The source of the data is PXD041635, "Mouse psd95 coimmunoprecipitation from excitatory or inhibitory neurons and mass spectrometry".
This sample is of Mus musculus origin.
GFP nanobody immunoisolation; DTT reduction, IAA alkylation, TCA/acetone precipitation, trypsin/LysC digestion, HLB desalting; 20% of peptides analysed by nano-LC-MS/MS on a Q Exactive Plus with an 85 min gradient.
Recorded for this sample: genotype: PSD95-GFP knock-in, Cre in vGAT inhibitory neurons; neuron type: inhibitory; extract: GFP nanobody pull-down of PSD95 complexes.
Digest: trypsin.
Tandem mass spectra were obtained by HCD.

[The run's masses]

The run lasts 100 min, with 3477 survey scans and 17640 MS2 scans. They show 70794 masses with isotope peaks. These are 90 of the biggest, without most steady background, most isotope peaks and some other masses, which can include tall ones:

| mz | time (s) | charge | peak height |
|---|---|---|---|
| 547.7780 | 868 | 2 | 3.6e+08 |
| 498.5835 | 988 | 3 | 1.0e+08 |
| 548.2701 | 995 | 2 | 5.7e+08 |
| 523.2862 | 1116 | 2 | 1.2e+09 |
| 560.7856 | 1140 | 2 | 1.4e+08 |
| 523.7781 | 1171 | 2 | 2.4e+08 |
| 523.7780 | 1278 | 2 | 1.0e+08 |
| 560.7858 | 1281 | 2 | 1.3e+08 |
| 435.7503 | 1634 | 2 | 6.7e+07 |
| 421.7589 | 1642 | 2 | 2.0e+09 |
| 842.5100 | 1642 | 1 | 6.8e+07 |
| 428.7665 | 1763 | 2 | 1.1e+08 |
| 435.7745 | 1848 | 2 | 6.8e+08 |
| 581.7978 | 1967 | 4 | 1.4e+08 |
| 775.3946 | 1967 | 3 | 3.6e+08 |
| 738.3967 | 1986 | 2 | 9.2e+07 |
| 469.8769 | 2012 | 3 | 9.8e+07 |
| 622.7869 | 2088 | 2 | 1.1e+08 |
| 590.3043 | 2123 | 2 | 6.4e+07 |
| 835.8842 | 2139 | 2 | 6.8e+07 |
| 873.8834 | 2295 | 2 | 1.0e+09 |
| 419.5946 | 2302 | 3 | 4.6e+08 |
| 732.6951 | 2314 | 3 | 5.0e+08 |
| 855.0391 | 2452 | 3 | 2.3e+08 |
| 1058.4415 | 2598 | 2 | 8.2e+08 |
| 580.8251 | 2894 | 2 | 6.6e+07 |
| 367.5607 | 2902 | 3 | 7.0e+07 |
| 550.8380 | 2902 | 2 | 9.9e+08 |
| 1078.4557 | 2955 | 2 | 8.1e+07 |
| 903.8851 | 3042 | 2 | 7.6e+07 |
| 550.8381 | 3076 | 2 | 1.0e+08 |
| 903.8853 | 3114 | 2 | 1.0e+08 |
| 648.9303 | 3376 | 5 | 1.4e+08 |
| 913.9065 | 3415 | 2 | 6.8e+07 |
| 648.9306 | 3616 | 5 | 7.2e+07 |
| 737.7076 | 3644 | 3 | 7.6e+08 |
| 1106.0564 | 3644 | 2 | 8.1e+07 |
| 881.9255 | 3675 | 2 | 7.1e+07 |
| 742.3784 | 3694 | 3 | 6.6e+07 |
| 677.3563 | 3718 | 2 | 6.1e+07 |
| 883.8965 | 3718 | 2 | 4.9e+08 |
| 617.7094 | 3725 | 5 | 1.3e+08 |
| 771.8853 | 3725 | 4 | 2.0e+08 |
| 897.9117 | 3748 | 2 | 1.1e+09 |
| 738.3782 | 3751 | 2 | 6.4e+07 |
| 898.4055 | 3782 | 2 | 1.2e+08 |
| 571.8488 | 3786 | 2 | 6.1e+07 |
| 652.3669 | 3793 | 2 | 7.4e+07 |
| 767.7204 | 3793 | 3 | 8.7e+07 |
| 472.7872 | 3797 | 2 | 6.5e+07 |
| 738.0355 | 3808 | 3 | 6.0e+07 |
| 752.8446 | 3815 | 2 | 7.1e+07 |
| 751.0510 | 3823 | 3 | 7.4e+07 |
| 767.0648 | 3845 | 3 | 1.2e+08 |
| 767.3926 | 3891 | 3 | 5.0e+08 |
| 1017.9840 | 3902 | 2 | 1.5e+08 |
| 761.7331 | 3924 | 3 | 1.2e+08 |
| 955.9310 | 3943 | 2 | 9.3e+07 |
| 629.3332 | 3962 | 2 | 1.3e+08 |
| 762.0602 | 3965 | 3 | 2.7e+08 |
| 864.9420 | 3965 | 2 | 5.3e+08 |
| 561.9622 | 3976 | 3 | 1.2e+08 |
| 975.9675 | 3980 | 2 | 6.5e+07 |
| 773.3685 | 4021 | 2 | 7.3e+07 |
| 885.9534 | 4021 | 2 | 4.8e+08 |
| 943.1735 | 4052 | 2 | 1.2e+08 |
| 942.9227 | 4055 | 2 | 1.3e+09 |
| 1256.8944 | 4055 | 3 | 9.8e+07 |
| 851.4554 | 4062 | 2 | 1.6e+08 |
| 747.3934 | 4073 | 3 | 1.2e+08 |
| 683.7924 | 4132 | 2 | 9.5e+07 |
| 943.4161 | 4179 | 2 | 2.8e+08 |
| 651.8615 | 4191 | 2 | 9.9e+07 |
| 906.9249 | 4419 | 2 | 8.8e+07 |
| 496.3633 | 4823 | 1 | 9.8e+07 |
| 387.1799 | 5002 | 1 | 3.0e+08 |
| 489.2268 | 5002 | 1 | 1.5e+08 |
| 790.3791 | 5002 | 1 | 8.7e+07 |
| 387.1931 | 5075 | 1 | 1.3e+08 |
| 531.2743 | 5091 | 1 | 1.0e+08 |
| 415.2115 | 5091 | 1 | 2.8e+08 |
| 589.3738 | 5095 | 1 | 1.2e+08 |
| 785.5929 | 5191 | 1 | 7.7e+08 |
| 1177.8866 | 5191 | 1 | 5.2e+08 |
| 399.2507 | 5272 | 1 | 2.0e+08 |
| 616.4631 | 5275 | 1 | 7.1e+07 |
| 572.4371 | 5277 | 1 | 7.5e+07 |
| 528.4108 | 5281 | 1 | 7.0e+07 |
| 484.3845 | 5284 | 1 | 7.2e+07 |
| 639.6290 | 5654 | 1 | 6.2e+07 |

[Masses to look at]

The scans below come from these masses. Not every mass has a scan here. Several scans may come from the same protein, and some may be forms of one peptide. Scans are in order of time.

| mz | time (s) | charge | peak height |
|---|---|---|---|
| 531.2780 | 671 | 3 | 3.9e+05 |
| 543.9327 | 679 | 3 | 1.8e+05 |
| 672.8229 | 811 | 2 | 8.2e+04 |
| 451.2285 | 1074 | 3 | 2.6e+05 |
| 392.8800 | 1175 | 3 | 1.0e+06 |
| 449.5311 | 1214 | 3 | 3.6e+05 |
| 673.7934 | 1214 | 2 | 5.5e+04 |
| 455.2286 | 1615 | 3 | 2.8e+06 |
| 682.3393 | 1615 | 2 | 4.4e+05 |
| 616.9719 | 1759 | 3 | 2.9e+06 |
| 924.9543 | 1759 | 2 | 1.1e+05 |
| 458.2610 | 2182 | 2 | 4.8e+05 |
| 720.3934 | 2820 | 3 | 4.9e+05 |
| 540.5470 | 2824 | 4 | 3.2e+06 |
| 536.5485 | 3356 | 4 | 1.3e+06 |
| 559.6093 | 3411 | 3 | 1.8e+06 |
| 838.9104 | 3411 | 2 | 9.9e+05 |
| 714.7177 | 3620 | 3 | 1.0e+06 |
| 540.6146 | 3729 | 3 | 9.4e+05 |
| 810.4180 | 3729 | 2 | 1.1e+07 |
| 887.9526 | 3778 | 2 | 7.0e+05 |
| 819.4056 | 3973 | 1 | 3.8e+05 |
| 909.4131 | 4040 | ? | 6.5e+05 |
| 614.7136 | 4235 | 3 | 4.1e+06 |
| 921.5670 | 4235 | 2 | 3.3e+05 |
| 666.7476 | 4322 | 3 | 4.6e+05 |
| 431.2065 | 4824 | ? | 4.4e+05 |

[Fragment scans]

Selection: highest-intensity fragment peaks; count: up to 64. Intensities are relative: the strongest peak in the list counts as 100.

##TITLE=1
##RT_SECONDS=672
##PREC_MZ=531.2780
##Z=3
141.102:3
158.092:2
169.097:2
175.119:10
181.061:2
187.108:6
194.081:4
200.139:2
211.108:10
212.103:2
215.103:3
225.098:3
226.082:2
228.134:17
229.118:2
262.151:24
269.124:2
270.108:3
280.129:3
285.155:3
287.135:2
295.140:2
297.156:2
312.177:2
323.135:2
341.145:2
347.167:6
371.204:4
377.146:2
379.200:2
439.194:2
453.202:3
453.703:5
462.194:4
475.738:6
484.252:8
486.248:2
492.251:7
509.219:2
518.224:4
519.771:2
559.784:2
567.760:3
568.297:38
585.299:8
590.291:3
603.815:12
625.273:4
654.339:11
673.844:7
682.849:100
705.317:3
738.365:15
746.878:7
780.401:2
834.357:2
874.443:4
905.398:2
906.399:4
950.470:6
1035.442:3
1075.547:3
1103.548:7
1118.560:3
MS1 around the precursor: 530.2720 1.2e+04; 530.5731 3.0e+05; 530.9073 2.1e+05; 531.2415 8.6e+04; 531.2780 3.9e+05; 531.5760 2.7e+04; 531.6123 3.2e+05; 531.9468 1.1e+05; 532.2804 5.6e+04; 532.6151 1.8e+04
Assignment: VQGTAPAPERPPESR
P(correct): 99%
Competing matches: none
Source protein: Rho GTPase-activating protein 32 (Arhgap32, Q811P8)
Peak labels: 175.119 y1, 262.151 y2, 585.299 y5, 371.204 y6++, 484.252 y8++, 519.771 y9++, 568.297 y10++, 603.815 y11++, 654.339 y12++, 682.849 y13++, 746.878 y14++, 228.134 b2, 285.155 b3, 158.092 y1-NH3, 950.470 y8-NH3, 475.738 y8-NH3++, 1118.560 y10-NH3, 559.784 y10-NH3++, 673.844 y13-H2O++, 738.365 y14-NH3++, 211.108 b2-NH3, 200.139 a2, 141.102 int. AP-CO, 169.097 int. AP, 269.124 int. QGT-H2O, 287.135 int. QGT
Looks chimeric with: QNVDVEAEDKDGDR, 3+, precursor 530.57. Ions: 347.167 y3, 462.194 y4, 590.291 y5, 705.317 y6, 834.357 y7, 905.398 y8

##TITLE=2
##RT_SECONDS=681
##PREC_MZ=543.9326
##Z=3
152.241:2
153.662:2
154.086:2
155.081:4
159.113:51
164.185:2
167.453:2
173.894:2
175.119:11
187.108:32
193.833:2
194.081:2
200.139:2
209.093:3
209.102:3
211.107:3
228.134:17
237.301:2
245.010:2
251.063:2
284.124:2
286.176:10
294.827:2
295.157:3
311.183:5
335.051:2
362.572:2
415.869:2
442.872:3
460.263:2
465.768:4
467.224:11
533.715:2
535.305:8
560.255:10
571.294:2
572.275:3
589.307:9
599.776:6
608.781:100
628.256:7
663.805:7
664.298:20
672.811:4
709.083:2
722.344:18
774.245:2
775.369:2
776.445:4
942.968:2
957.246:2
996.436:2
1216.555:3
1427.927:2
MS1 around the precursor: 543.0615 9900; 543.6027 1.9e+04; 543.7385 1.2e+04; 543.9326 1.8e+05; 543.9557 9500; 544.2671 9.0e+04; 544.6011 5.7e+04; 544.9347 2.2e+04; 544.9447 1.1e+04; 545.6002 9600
Assignment: SVVQPGEGTADERER
P(correct): 99%
Competing matches: none
Source protein: Regulating synaptic membrane exocytosis protein 1 (Rims1, Q99NE5)
Peak labels: 175.119 y1, 460.263 y3, 589.307 y4, 295.157 y4++, 775.369 y6, 467.224 y8++, 560.255 y10++, 1216.555 y11, 608.781 y11++, 672.811 y12++, 722.344 y13++, 187.108 b2, 286.176 b3, 571.294 y4-H2O, 572.275 y4-NH3, 599.776 y11-H2O++, 664.298 y12-NH3++, 159.113 a2, 155.081 int. PG, 200.139 int. VQ-CO, 228.134 int. VQ, 284.124 int. PGE

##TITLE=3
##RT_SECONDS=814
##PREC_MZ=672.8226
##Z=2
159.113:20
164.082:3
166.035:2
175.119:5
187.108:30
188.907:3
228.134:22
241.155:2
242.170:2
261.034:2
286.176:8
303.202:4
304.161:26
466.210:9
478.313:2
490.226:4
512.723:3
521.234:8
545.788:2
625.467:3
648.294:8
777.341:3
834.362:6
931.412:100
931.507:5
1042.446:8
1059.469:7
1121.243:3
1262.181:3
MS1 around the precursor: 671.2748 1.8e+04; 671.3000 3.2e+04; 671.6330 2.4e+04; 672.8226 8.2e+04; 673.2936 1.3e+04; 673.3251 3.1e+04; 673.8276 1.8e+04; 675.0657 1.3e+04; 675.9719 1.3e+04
Against scan 2, this peptide measures about 285.15 Da lighter. Recurring here: that scan's b2, b3 and y1. Moved by the same mass, divided by the ion's charge: that scan's y4 to 304.161 (y2 here), y6 to 490.226 (y4 here), y11 to 931.412 (y9 here), y11++ to 466.210 (y9++ here).
Assignment: SVVQPGEGTADER
P(correct): 99%
Competing matches: none
Source protein: Regulating synaptic membrane exocytosis protein 1 (Rims1, Q99NE5)
Peak labels: 175.119 y1, 304.161 y2, 490.226 y4, 648.294 y6, 777.341 y7, 834.362 y8, 931.412 y9, 466.210 y9++, 1059.469 y10, 187.108 b2, 286.176 b3, 1042.446 y10-NH3, 521.234 y10-H2O++, 159.113 a2, 228.134 int. VQ

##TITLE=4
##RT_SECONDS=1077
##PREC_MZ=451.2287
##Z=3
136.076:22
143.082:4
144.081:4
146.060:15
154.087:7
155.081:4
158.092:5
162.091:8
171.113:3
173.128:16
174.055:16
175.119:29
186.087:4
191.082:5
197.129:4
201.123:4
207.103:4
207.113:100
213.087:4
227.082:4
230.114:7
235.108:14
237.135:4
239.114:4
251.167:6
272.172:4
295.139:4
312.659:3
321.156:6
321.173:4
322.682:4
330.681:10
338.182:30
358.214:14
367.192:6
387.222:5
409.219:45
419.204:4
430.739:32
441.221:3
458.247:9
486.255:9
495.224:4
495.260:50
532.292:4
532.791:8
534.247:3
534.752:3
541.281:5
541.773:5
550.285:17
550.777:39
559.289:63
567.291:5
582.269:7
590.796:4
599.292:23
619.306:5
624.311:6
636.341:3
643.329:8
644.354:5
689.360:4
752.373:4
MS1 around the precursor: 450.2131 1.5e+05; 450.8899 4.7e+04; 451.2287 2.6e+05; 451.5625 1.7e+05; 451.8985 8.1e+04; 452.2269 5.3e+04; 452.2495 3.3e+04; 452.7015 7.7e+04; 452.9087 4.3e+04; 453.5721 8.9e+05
Assignment: SFQESLGQGSRR
P(correct): 99%
Competing matches: none
Source protein: Prickle-like protein 2 (Prickle2, Q80Y24)
Peak labels: 175.119 y1, 330.681 y6++, 387.222 y7++, 430.739 y8++, 495.260 y9++, 559.289 y10++, 235.108 b2, 158.092 y1-NH3, 458.247 y4-NH3, 643.329 y6-NH3, 486.255 y9-H2O++, 550.285 y10-H2O++, 550.777 y10-NH3++, 624.311 y11-NH3++, 207.113 a2, 171.113 int. LG, 173.128 int. SL-CO, 186.087 int. GQ, 201.123 int. SL

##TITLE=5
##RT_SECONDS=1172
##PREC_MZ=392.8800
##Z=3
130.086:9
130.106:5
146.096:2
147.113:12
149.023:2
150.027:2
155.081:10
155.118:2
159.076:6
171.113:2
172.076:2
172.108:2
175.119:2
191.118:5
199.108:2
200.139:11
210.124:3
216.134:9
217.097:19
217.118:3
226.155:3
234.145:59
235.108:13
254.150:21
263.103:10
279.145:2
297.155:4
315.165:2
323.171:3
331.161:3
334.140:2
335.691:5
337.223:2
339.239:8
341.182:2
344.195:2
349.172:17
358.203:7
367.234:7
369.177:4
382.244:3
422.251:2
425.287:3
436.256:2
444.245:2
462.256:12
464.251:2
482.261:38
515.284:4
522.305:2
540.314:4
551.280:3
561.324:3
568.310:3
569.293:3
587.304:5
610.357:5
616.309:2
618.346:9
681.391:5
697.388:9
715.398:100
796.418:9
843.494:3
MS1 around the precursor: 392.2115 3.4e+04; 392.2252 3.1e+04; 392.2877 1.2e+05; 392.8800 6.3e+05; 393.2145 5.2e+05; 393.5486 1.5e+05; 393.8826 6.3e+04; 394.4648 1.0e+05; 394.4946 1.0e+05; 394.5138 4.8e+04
Assignment: FN[+0.9840]AKPGVIDSK
P(correct): 99%
Competing matches: none
Source protein: Disks large homolog 2 (Dlg2, Q91XM9)
Peak labels: 147.113 y1, 234.145 y2, 349.172 y3, 462.256 y4, 561.324 y5, 618.346 y6, 715.398 y7, 358.203 y7++, 843.494 y8, 422.251 y8++, 515.284 y10++, 263.103 b2, 334.140 b3, 616.309 b6, 130.086 y1-NH3, 216.134 y2-H2O, 217.118 y2-NH3, 331.161 y3-H2O, 444.245 y4-H2O, 697.388 y7-H2O, 235.108 a2, 155.081 int. PG, 200.139 int. AK, 226.155 int. KP, 254.150 int. PGV, 315.165 int. N[+0.9840]AK, 367.234 int. PGVI, 382.244 int. KPGV, 482.261 int. PGVID, 569.293 int. PGVIDS

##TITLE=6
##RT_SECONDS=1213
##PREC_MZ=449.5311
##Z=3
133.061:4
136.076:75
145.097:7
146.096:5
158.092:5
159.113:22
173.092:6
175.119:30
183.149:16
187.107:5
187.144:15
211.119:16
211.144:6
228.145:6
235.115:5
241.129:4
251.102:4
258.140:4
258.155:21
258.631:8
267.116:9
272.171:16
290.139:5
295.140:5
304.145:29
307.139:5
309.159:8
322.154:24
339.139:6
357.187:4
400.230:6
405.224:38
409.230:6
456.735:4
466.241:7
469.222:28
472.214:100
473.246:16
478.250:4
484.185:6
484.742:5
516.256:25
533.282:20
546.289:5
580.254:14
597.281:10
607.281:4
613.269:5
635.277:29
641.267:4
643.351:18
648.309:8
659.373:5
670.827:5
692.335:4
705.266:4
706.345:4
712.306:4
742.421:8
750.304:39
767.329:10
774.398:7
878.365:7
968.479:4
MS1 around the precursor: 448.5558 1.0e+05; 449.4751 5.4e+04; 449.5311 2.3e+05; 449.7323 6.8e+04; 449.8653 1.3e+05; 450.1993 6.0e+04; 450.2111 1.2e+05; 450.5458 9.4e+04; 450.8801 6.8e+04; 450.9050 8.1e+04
Assignment: AREDYDQFM[+15.9949]R
P(correct): 99%
Competing matches: none
Source protein: Prickle-like protein 2 (Prickle2, Q80Y24)
Peak labels: 175.119 y1, 322.154 y2, 469.222 y3, 235.115 y3++, 597.281 y4, 712.306 y5, 228.145 b2, 357.187 b3, 472.214 b4, 635.277 b5, 750.304 b6, 878.365 b7, 158.092 y1-NH3, 258.155 y2-CH4SO, 304.145 y2-H2O, 405.224 y3-CH4SO, 533.282 y4-CH4SO, 580.254 y4-NH3, 648.309 y5-CH4SO, 211.119 b2-NH3, 607.281 a5, 136.076 imm(Y)

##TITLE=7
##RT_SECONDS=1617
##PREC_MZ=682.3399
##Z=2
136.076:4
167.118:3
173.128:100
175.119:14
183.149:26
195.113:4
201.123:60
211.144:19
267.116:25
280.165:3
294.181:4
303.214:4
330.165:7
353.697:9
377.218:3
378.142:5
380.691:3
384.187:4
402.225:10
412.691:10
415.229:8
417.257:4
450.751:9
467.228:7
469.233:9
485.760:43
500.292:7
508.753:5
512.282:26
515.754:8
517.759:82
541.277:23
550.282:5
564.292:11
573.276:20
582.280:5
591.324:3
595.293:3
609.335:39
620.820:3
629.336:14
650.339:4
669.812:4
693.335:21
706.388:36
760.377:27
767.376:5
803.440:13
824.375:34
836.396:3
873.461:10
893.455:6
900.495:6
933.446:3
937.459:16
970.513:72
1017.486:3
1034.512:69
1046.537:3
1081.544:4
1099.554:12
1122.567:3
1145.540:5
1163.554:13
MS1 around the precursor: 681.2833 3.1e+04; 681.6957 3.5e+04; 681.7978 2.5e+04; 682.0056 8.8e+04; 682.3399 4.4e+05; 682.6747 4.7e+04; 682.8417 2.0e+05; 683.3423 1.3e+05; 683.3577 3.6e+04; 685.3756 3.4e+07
Assignment: SLEPLMEM[+15.9949]NKR
P(correct): 99%
Competing matches: none
Source protein: Disks large homolog 2 (Dlg2, Q91XM9)
Peak labels: 175.119 y1, 303.214 y2, 417.257 y3, 564.292 y4, 693.335 y5, 824.375 y6, 412.691 y6++, 937.459 y7, 469.233 y7++, 1034.512 y8, 517.759 y8++, 1163.554 y9, 582.280 y9++, 201.123 b2, 330.165 b3, 500.292 y4-CH4SO, 629.336 y5-CH4SO, 760.377 y6-CH4SO, 380.691 y6-CH4SO++, 873.461 y7-CH4SO, 970.513 y8-CH4SO, 1017.486 y8-NH3, 485.760 y8-CH4SO++, 508.753 y8-H2O++, 1099.554 y9-CH4SO, 1145.540 y9-H2O, 550.282 y9-CH4SO++, 573.276 y9-H2O++, 173.128 a2, 650.339 precursor-CH4SO++, 183.149 int. PL-CO, 211.144 int. PL

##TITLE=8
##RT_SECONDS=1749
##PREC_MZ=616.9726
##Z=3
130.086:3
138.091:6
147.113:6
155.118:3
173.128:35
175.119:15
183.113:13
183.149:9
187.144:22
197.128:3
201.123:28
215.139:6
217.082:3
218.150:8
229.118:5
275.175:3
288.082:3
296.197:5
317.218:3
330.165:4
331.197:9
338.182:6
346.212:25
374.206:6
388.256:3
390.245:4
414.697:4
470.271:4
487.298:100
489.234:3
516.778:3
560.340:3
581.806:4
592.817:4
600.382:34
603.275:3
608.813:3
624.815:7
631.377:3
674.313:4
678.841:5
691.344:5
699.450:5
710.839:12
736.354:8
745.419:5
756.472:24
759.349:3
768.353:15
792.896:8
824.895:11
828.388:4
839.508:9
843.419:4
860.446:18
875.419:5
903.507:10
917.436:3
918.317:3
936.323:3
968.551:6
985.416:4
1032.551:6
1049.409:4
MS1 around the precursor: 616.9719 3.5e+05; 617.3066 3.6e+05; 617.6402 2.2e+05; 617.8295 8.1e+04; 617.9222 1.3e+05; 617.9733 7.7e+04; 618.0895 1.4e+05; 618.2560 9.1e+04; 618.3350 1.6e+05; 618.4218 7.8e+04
Assignment: VTLDGDSEEM[+15.9949]GVIPSKR
P(correct): 99%
Competing matches: none
Source protein: Disks large homolog 2 (Dlg2, Q91XM9)
Peak labels: 175.119 y1, 390.245 y3, 487.298 y4, 600.382 y5, 699.450 y6, 756.472 y7, 903.507 y8, 1032.551 y9, 516.778 y9++, 624.815 y11++, 710.839 y13++, 768.353 y14++, 824.895 y15++, 875.419 y16++, 201.123 b2, 470.271 y4-NH3, 839.508 y8-CH4SO, 968.551 y9-CH4SO, 592.817 y11-CH4SO++, 678.841 y13-CH4SO++, 736.354 y14-CH4SO++, 759.349 y14-H2O++, 792.896 y15-CH4SO++, 843.419 y16-CH4SO++, 183.113 b2-H2O, 296.197 b3-H2O, 173.128 a2, 187.144 int. TL-CO, 197.128 int. TL-H2O, 215.139 int. TL, 217.082 int. SE, 229.118 int. LD, 288.082 int. DGD, 330.165 int. TLD

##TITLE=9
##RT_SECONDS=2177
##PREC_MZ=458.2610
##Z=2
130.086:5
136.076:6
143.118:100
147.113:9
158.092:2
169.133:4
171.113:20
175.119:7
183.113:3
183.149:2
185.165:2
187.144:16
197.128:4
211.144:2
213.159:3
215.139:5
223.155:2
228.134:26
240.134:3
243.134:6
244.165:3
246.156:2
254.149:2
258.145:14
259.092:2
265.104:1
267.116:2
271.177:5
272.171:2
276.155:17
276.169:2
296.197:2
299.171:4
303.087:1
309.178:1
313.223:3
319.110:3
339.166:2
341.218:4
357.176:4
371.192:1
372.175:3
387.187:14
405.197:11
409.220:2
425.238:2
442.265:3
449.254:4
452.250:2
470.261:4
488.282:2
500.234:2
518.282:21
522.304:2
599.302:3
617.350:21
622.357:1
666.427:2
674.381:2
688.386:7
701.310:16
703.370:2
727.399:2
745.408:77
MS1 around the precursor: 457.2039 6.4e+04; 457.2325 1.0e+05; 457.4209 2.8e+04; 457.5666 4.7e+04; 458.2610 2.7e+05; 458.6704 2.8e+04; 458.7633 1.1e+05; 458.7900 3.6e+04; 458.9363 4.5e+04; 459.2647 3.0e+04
Assignment: GLGAVLEEK
P(correct): 99%
Competing matches: none
Source protein: Tripartite motif-containing protein 46 (Trim46, Q7TNM2)
Peak labels: 147.113 y1, 276.155 y2, 405.197 y3, 518.282 y4, 617.350 y5, 309.178 y5++, 688.386 y6, 745.408 y7, 171.113 b2, 228.134 b3, 299.171 b4, 130.086 y1-NH3, 258.145 y2-H2O, 387.187 y3-H2O, 727.399 y7-H2O, 622.357 b7-H2O, 143.118 a2, 271.177 a4, 449.254 precursor-H2O++, 185.165 int. VL-CO, 213.159 int. VL, 215.139 int. LE-CO, 243.134 int. LE, 259.092 int. EE, 341.218 int. LGAV, 372.175 int. LEE

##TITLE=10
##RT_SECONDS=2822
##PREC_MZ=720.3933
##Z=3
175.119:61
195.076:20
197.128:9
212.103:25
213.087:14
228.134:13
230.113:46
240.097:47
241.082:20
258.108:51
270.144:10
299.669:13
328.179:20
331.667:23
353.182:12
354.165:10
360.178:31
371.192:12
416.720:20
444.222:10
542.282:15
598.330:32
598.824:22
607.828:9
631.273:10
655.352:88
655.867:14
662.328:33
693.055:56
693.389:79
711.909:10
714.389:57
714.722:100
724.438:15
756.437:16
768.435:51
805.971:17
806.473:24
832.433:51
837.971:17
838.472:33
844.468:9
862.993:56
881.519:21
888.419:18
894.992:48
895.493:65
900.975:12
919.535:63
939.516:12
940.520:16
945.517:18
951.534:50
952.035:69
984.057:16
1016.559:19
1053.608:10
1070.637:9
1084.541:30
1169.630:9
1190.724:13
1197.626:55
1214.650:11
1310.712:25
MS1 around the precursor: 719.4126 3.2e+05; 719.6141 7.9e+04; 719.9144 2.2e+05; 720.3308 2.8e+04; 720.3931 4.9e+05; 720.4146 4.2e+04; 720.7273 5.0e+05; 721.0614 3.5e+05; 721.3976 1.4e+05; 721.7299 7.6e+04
Assignment: QEINYTRPVIILGPM[+15.9949]KDR
P(correct): 99%
Competing matches: none
Source protein: Disks large homolog 2 (Dlg2, Q91XM9)
Peak labels: 175.119 y1, 662.328 y5, 331.667 y5++, 360.178 y6++, 832.433 y7, 416.720 y7++, 945.517 y8, 756.437 y13++, 837.971 y14++, 894.992 y15++, 951.534 y16++, 258.108 b2, 371.192 b3, 1214.650 b10, 607.828 b10++, 598.330 y5-CH4SO, 299.669 y5-CH4SO++, 655.352 y6-CH4SO, 328.179 y6-CH4SO++, 768.435 y7-CH4SO, 881.519 y8-CH4SO, 1190.724 y11-CH4SO, 724.438 y13-CH4SO++, 805.971 y14-CH4SO++, 862.993 y15-CH4SO++, 919.535 y16-CH4SO++, 240.097 b2-H2O, 241.082 b2-NH3, 353.182 b3-H2O, 354.165 b3-NH3, 631.273 b5-NH3, 888.419 b7-NH3, 444.222 b7-H2O++, 1084.541 b9-NH3, 542.282 b9-H2O++, 1197.626 b10-NH3, 598.824 b10-H2O++, 1310.712 b11-NH3, 711.909 b12-H2O++, 230.113 a2, 714.389 precursor-H2O+++, 714.722 precursor-NH3+++, 197.128 int. PV, 228.134 int. IN, 806.473 y14-CH4SO++ 13C, 838.472 y14++ 13C, 895.493 y15++ 13C, 952.035 y16++ 13C

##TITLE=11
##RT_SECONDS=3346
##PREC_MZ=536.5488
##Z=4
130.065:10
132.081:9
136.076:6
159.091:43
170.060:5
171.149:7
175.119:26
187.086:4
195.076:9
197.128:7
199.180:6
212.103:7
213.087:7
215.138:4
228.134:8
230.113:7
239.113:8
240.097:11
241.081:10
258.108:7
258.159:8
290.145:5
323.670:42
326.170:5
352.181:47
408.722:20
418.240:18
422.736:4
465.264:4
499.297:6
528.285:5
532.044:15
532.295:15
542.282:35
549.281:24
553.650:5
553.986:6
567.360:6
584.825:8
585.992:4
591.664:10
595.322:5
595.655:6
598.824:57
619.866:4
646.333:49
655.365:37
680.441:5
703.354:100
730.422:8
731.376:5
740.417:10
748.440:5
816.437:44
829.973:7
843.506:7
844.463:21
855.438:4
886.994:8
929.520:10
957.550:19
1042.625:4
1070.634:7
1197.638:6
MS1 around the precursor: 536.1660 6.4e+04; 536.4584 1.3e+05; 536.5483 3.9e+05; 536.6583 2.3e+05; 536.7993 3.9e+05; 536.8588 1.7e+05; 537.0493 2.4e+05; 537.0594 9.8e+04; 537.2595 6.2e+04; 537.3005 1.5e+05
Against scan 10, the neutral mass is about 15.99 Da lighter. The peaks in common include that scan's b2 and y1. Moved by the same mass, divided by the ion's charge: that scan's y5 to 646.333, y5++ to 323.670, y6++ to 352.181, y7 to 816.437, y7++ to 408.722.
Assignment: QEINYTRPVIILGPMKDR
P(correct): 99%
Competing matches: none
Source protein: Disks large homolog 2 (Dlg2, Q91XM9)
Peak labels: 175.119 y1, 290.145 y2, 418.240 y3, 549.281 y4, 646.333 y5, 323.670 y5++, 703.354 y6, 352.181 y6++, 816.437 y7, 408.722 y7++, 929.520 y8, 465.264 y8++, 619.866 y11++, 748.440 y13++, 499.297 y13+++, 829.973 y14++, 553.650 y14+++, 886.994 y15++, 591.664 y15+++, 258.108 b2, 240.097 b2-H2O, 241.081 b2-NH3, 542.282 b9-H2O++, 598.824 b10-H2O++, 655.365 b11-H2O++, 740.417 b13-H2O++, 230.113 a2, 532.044 precursor-H2O++++, 532.295 precursor-NH3++++, 197.128 int. PV, 228.134 int. IN, 136.076 imm(Y), 553.986 y14+++ 13C

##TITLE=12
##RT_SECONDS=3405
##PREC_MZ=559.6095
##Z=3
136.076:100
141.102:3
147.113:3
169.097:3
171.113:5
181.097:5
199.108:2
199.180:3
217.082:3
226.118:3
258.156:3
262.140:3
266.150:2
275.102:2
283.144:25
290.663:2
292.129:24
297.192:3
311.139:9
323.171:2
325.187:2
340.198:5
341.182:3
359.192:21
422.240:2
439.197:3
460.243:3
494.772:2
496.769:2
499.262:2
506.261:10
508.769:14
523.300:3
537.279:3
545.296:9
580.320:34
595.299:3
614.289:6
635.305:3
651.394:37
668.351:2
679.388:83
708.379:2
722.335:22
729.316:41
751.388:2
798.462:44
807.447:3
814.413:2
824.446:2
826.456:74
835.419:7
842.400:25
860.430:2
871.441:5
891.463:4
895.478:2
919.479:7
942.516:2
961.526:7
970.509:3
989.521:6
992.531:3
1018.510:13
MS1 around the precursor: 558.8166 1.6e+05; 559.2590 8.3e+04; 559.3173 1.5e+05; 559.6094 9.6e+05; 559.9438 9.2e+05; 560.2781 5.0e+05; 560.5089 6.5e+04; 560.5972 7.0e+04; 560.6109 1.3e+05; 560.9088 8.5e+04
Assignment: DRINDDLISEFPDK
P(correct): 99%
Competing matches: none
Source protein: Disks large homolog 2 (Dlg2, Q91XM9)
Peak labels: 147.113 y1, 262.140 y2, 359.192 y3, 506.261 y4, 635.305 y5, 722.335 y6, 835.419 y7, 499.262 b4, 614.289 b5, 729.316 b6, 842.400 b7, 341.182 y3-H2O

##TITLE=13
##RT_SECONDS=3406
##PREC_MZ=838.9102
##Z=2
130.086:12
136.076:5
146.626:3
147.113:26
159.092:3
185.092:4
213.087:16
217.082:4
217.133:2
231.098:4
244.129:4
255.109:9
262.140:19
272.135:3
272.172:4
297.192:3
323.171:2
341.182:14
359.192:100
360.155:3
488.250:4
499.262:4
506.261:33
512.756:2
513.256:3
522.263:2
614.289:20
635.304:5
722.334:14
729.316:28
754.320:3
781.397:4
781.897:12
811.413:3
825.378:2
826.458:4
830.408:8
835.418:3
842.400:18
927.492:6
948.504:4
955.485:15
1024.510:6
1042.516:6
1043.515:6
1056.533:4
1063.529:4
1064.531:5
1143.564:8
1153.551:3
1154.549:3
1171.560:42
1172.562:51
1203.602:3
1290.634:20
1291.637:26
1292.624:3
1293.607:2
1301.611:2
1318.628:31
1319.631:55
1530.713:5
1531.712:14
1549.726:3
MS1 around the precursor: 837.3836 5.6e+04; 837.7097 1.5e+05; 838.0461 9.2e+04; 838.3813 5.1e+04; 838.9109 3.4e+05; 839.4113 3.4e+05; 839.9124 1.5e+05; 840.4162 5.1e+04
The same neutral mass as scan 12, at another charge and at about the same time. The peaks in common include scan 12's b7, y1, y2, y3, y4, y5, y6 and y7.
Assignment: DRINDDLISEFPDK
P(correct): 99%
Competing matches: none
Source protein: Disks large homolog 2 (Dlg2, Q91XM9)
Peak labels: 147.113 y1, 262.140 y2, 359.192 y3, 506.261 y4, 635.304 y5, 722.334 y6, 835.418 y7, 948.504 y8, 1063.529 y9, 781.397 y13++, 272.135 b2, 499.262 b4, 614.289 b5, 729.316 b6, 842.400 b7, 955.485 b8, 1042.516 b9, 1171.560 b10, 1318.628 b11, 1530.713 b13, 130.086 y1-NH3, 244.129 y2-H2O, 341.182 y3-H2O, 488.250 y4-H2O, 255.109 b2-NH3, 825.378 b7-NH3, 1024.510 b9-H2O, 512.756 b9-H2O++, 1153.551 b10-H2O, 1301.611 b11-NH3, 927.492 a8, 1143.564 a10, 1290.634 a11, 185.092 int. PD-CO, 213.087 int. PD, 217.082 int. SE, 360.155 int. FPD, 513.256 b9-H2O++ 13C, 1043.515 b9 13C, 1154.549 b10-H2O 13C, 1172.562 b10 13C, 1291.637 a11 13C

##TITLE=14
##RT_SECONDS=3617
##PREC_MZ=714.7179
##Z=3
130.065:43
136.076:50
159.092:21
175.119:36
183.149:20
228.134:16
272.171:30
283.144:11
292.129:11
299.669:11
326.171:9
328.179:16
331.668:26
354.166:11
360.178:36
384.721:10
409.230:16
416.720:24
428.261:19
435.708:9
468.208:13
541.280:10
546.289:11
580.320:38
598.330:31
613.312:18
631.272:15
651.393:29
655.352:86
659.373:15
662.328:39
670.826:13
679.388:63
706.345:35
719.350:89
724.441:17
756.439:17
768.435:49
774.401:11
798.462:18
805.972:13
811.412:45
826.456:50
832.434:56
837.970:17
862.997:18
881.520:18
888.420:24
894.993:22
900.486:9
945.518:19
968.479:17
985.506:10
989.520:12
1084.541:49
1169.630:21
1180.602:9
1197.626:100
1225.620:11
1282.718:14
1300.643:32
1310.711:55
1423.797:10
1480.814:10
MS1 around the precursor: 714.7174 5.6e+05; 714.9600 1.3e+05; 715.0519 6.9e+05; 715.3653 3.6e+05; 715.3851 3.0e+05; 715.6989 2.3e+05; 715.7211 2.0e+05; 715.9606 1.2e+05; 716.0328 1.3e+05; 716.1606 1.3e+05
Relative to scan 10, the neutral mass is about 17.03 Da lighter. The peaks in common include that scan's y5++, y6++, y7, y7++, y8, y13++, y14++ and y15++. Shifted by that mass: that scan's b3 to 354.166, b10 to 1197.626.
Assignment: [-17.0265]-QEINYTRPVIILGPM[+15.9949]KDR
P(correct): 99%
Competing matches: none
Source protein: Disks large homolog 2 (Dlg2, Q91XM9)
Peak labels: 175.119 y1, 283.144 y4++, 662.328 y5, 331.668 y5++, 719.350 y6, 360.178 y6++, 832.434 y7, 416.720 y7++, 945.518 y8, 756.439 y13++, 837.970 y14++, 894.993 y15++, 354.166 b3, 468.208 b4, 631.272 b5, 888.420 b7, 1084.541 b9, 1197.626 b10, 1310.711 b11, 1423.797 b12, 1480.814 b13, 598.330 y5-CH4SO, 299.669 y5-CH4SO++, 655.352 y6-CH4SO, 328.179 y6-CH4SO++, 768.435 y7-CH4SO, 384.721 y7-CH4SO++, 881.520 y8-CH4SO, 724.441 y13-CH4SO++, 805.972 y14-CH4SO++, 862.997 y15-CH4SO++, 435.708 b7-H2O++, 1180.602 b10-NH3, 326.171 a3, 1169.630 a10, 1282.718 a11, 228.134 int. IN, 136.076 imm(Y)

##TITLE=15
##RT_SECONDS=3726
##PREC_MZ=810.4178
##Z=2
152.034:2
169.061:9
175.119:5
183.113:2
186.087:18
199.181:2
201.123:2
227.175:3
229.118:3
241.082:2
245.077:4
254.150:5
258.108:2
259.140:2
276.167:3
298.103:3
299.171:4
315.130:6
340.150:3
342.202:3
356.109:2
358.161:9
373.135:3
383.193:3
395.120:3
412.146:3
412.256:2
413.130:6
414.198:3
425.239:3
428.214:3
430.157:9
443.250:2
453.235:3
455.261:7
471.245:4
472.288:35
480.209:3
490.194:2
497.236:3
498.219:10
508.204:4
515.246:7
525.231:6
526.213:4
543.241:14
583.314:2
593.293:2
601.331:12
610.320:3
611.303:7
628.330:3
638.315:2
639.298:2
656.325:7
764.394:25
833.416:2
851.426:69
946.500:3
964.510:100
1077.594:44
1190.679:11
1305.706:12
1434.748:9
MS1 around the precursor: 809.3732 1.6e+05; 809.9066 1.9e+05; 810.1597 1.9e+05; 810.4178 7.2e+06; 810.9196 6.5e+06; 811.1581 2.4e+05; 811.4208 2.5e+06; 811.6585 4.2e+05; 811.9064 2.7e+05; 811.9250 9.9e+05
Assignment: GQEDLILSYEPVTR
P(correct): 99%
Competing matches: none
Source protein: Disks large homolog 2 (Dlg2, Q91XM9)
Peak labels: 175.119 y1, 276.167 y2, 472.288 y4, 601.331 y5, 764.394 y6, 851.426 y7, 964.510 y8, 1077.594 y9, 1190.679 y10, 1305.706 y11, 1434.748 y12, 186.087 b2, 315.130 b3, 430.157 b4, 543.241 b5, 656.325 b6, 259.140 y2-NH3, 455.261 y4-NH3, 583.314 y5-H2O, 833.416 y7-H2O, 946.500 y8-H2O, 169.061 b2-NH3, 298.103 b3-NH3, 412.146 b4-H2O, 413.130 b4-NH3, 525.231 b5-H2O, 526.213 b5-NH3, 638.315 b6-H2O, 639.298 b6-NH3, 515.246 a5, 628.330 a6, 183.113 int. LS-H2O, 199.181 int. LI-CO, 201.123 int. LS, 227.175 int. LI, 229.118 int. DL, 245.077 int. ED, 258.108 int. QE, 340.150 int. EDL-H2O, 342.202 int. DLI, 358.161 int. EDL, 373.135 int. QED, 471.245 int. EDLI

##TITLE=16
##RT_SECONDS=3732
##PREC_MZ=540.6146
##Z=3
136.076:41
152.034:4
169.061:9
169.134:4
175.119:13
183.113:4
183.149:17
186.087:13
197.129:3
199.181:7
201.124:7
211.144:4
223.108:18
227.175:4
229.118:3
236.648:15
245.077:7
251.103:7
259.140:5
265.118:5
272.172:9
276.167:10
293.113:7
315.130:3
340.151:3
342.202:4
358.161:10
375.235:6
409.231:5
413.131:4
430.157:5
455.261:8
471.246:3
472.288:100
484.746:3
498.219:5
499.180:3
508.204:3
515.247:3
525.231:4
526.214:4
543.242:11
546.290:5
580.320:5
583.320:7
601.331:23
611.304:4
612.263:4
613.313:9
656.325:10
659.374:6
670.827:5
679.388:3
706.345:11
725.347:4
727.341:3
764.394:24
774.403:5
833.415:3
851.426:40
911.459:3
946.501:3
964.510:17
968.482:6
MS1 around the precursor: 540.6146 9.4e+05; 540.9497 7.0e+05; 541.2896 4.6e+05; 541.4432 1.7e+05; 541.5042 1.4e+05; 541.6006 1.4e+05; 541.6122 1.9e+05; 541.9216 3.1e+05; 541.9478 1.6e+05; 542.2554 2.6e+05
The same neutral mass as scan 15, in a different charge state and at about the same time. The peaks in common include scan 15's b6, y1, y2, y4, y5, y6, y7 and y8.
Assignment: GQEDLILSYEPVTR
P(correct): 99%
Competing matches: none
Source protein: Disks large homolog 2 (Dlg2, Q91XM9)
Peak labels: 175.119 y1, 276.167 y2, 375.235 y3, 472.288 y4, 236.648 y4++, 601.331 y5, 764.394 y6, 851.426 y7, 964.510 y8, 186.087 b2, 315.130 b3, 430.157 b4, 543.242 b5, 656.325 b6, 259.140 y2-NH3, 455.261 y4-NH3, 583.320 y5-H2O, 833.415 y7-H2O, 946.501 y8-H2O, 169.061 b2-NH3, 413.131 b4-NH3, 525.231 b5-H2O, 526.214 b5-NH3, 515.247 a5, 169.134 int. PV-CO, 183.113 int. LS-H2O, 197.129 int. PV, 199.181 int. LI-CO, 201.124 int. LS, 223.108 int. SY-CO, 227.175 int. LI, 229.118 int. DL, 245.077 int. ED, 251.103 int. SY, 265.118 int. YE-CO, 293.113 int. YE, 340.151 int. EDL-H2O, 342.202 int. DLI, 358.161 int. EDL, 471.246 int. EDLI, 136.076 imm(Y)

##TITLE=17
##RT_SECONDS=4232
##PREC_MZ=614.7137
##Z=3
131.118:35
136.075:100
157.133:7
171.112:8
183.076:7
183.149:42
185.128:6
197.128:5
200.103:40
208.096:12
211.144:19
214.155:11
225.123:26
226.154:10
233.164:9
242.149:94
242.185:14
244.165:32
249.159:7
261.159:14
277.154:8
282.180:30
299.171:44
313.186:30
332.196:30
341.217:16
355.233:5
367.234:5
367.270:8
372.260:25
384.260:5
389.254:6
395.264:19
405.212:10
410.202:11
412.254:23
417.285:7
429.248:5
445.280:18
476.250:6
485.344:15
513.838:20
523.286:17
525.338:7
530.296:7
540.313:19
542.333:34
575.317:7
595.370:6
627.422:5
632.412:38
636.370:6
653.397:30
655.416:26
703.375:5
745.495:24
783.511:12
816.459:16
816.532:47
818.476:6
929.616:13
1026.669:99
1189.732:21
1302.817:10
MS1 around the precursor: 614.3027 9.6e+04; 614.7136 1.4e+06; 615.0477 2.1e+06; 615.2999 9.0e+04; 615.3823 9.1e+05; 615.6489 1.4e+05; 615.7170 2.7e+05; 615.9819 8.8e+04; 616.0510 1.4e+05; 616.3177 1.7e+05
Assignment: LQVAQLYPIAIFIKPK
P(correct): 99%
Competing matches: none
Source protein: Disks large homolog 2 (Dlg2, Q91XM9)
Peak labels: 244.165 y2, 372.260 y3, 485.344 y4, 632.412 y5, 745.495 y6, 816.532 y7, 929.616 y8, 1026.669 y9, 513.838 y9++, 1189.732 y10, 595.370 y10++, 1302.817 y11, 242.149 b2, 341.217 b3, 412.254 b4, 540.313 b5, 653.397 b6, 816.459 b7, 226.154 y2-H2O, 355.233 y3-NH3, 225.123 b2-NH3, 523.286 b5-NH3, 636.370 b6-NH3, 214.155 a2, 384.260 a4, 157.133 int. IA-CO, 171.112 int. VA, 183.149 int. PI-CO, 185.128 int. IA, 200.103 int. AQ, 211.144 int. PI, 233.164 int. IF-CO, 242.185 int. IK, 249.159 int. LY-CO, 261.159 int. IF, 277.154 int. LY, 282.180 int. PIA, 299.171 int. QVA, 313.186 int. AQL, 332.196 int. AIF, 389.254 int. FIK, 395.264 int. PIAI, 405.212 int. QLY, 445.280 int. IAIF, 476.250 int. AQLY, 542.333 int. PIAIF, 655.416 int. PIAIFI, 136.075 imm(Y)

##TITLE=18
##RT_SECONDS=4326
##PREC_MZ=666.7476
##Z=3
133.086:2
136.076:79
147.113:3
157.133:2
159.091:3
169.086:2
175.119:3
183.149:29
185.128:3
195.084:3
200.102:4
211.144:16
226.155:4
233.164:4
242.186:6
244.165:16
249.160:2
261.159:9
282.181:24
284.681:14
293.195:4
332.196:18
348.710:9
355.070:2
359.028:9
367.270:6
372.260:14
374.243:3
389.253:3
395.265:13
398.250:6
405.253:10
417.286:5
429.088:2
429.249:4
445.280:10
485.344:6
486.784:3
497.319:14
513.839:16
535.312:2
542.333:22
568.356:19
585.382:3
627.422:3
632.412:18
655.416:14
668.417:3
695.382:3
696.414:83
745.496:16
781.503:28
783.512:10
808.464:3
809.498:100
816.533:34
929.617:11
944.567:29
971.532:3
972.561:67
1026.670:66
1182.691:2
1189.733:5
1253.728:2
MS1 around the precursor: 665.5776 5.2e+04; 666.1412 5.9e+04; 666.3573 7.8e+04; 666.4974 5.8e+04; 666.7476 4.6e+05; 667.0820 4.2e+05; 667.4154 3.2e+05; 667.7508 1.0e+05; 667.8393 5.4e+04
Relative to scan 17, this peptide measures about 156.10 Da heavier. Recurring here: scan 17's y4, y5, y6, y7, y8, y9, y9++ and y10. Moved by the same mass: scan 17's b2 to 398.250 (b3 here), b3 to 497.319 (b4 here), b4 to 568.356 (b5 here), b5 to 696.414 (b6 here), b6 to 809.498 (b7 here).
Assignment: RLQVAQLYPIAIFIKPK
P(correct): 99%
Competing matches: none
Source protein: Disks large homolog 2 (Dlg2, Q91XM9)
Peak labels: 147.113 y1, 244.165 y2, 372.260 y3, 485.344 y4, 632.412 y5, 745.496 y6, 816.533 y7, 929.617 y8, 1026.670 y9, 513.839 y9++, 1189.733 y10, 398.250 b3, 497.319 b4, 249.160 b4++, 568.356 b5, 284.681 b5++, 696.414 b6, 348.710 b6++, 809.498 b7, 405.253 b7++, 972.561 b8, 486.784 b8++, 535.312 b9++, 1182.691 b10, 1253.728 b11, 226.155 y2-H2O, 668.417 a6, 781.503 a7, 944.567 a8, 157.133 int. IA-CO, 183.149 int. PI-CO, 185.128 int. IA, 200.102 int. AQ, 211.144 int. PI, 233.164 int. IF-CO, 242.186 int. IK, 261.159 int. IF, 282.181 int. PIA, 332.196 int. AIF, 374.243 int. IFI, 389.253 int. FIK, 395.265 int. PIAI, 445.280 int. IAIF, 542.333 int. PIAIF, 655.416 int. PIAIFI, 136.076 imm(Y)

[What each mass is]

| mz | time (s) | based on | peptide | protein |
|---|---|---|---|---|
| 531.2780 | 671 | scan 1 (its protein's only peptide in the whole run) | VQGTAPAPERPPESR | Arhgap32 (rests on one peptide) |
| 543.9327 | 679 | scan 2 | SVVQPGEGTADERER | Rims1 |
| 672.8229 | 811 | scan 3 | SVVQPGEGTADER | Rims1 |
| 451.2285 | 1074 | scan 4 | SFQESLGQGSRR | Prickle2 |
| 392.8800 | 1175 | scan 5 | FN[+0.9840]AKPGVIDSK | Dlg2 |
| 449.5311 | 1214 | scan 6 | AREDYDQFM[+15.9949]R | Prickle2 |
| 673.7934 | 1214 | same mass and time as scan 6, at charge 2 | AREDYDQFM[+15.9949]R | Prickle2 |
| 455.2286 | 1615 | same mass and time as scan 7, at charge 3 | SLEPLMEM[+15.9949]NKR | Dlg2 |
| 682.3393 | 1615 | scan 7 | SLEPLMEM[+15.9949]NKR | Dlg2 |
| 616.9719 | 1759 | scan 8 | VTLDGDSEEM[+15.9949]GVIPSKR | Dlg2 |
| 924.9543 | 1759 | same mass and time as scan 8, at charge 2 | VTLDGDSEEM[+15.9949]GVIPSKR | Dlg2 |
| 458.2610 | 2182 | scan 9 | GLGAVLEEK | Trim46 |
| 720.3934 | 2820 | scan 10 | QEINYTRPVIILGPM[+15.9949]KDR | Dlg2 |
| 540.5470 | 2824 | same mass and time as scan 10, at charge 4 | QEINYTRPVIILGPM[+15.9949]KDR | Dlg2 |
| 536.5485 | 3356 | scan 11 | QEINYTRPVIILGPMKDR | Dlg2 |
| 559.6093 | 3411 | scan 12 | DRINDDLISEFPDK | Dlg2 |
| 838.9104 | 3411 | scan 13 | DRINDDLISEFPDK | Dlg2 |
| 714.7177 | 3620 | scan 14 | [-17.0265]-QEINYTRPVIILGPM[+15.9949]KDR | Dlg2 |
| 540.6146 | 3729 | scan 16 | GQEDLILSYEPVTR | Dlg2 |
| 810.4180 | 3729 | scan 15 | GQEDLILSYEPVTR | Dlg2 |
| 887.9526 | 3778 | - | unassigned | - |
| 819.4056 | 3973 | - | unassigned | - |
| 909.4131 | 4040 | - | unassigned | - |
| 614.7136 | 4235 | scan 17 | LQVAQLYPIAIFIKPK | Dlg2 |
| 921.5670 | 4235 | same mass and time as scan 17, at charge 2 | LQVAQLYPIAIFIKPK | Dlg2 |
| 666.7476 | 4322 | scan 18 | RLQVAQLYPIAIFIKPK | Dlg2 |
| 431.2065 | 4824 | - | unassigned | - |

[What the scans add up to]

- Scans 2 and 3: 2 peptides of Regulating synaptic membrane exocytosis protein 1 (Rims1, Q99NE5). These scans cover residues 318-332 of its 1463 residues.
- Scans 4 and 6: 2 peptides of Prickle-like protein 2 (Prickle2, Q80Y24). These scans cover residues 720-729 and 732-743 of its 845 residues.
- Scans 5, 7, 8, 10, 11, 12, 13, 14, 15, 16, 17 and 18: 8 peptides of Disks large homolog 2 (Dlg2, Q91XM9). These scans cover residues 584-600, 615-625, 643-686 and 765-792 of its 852 residues.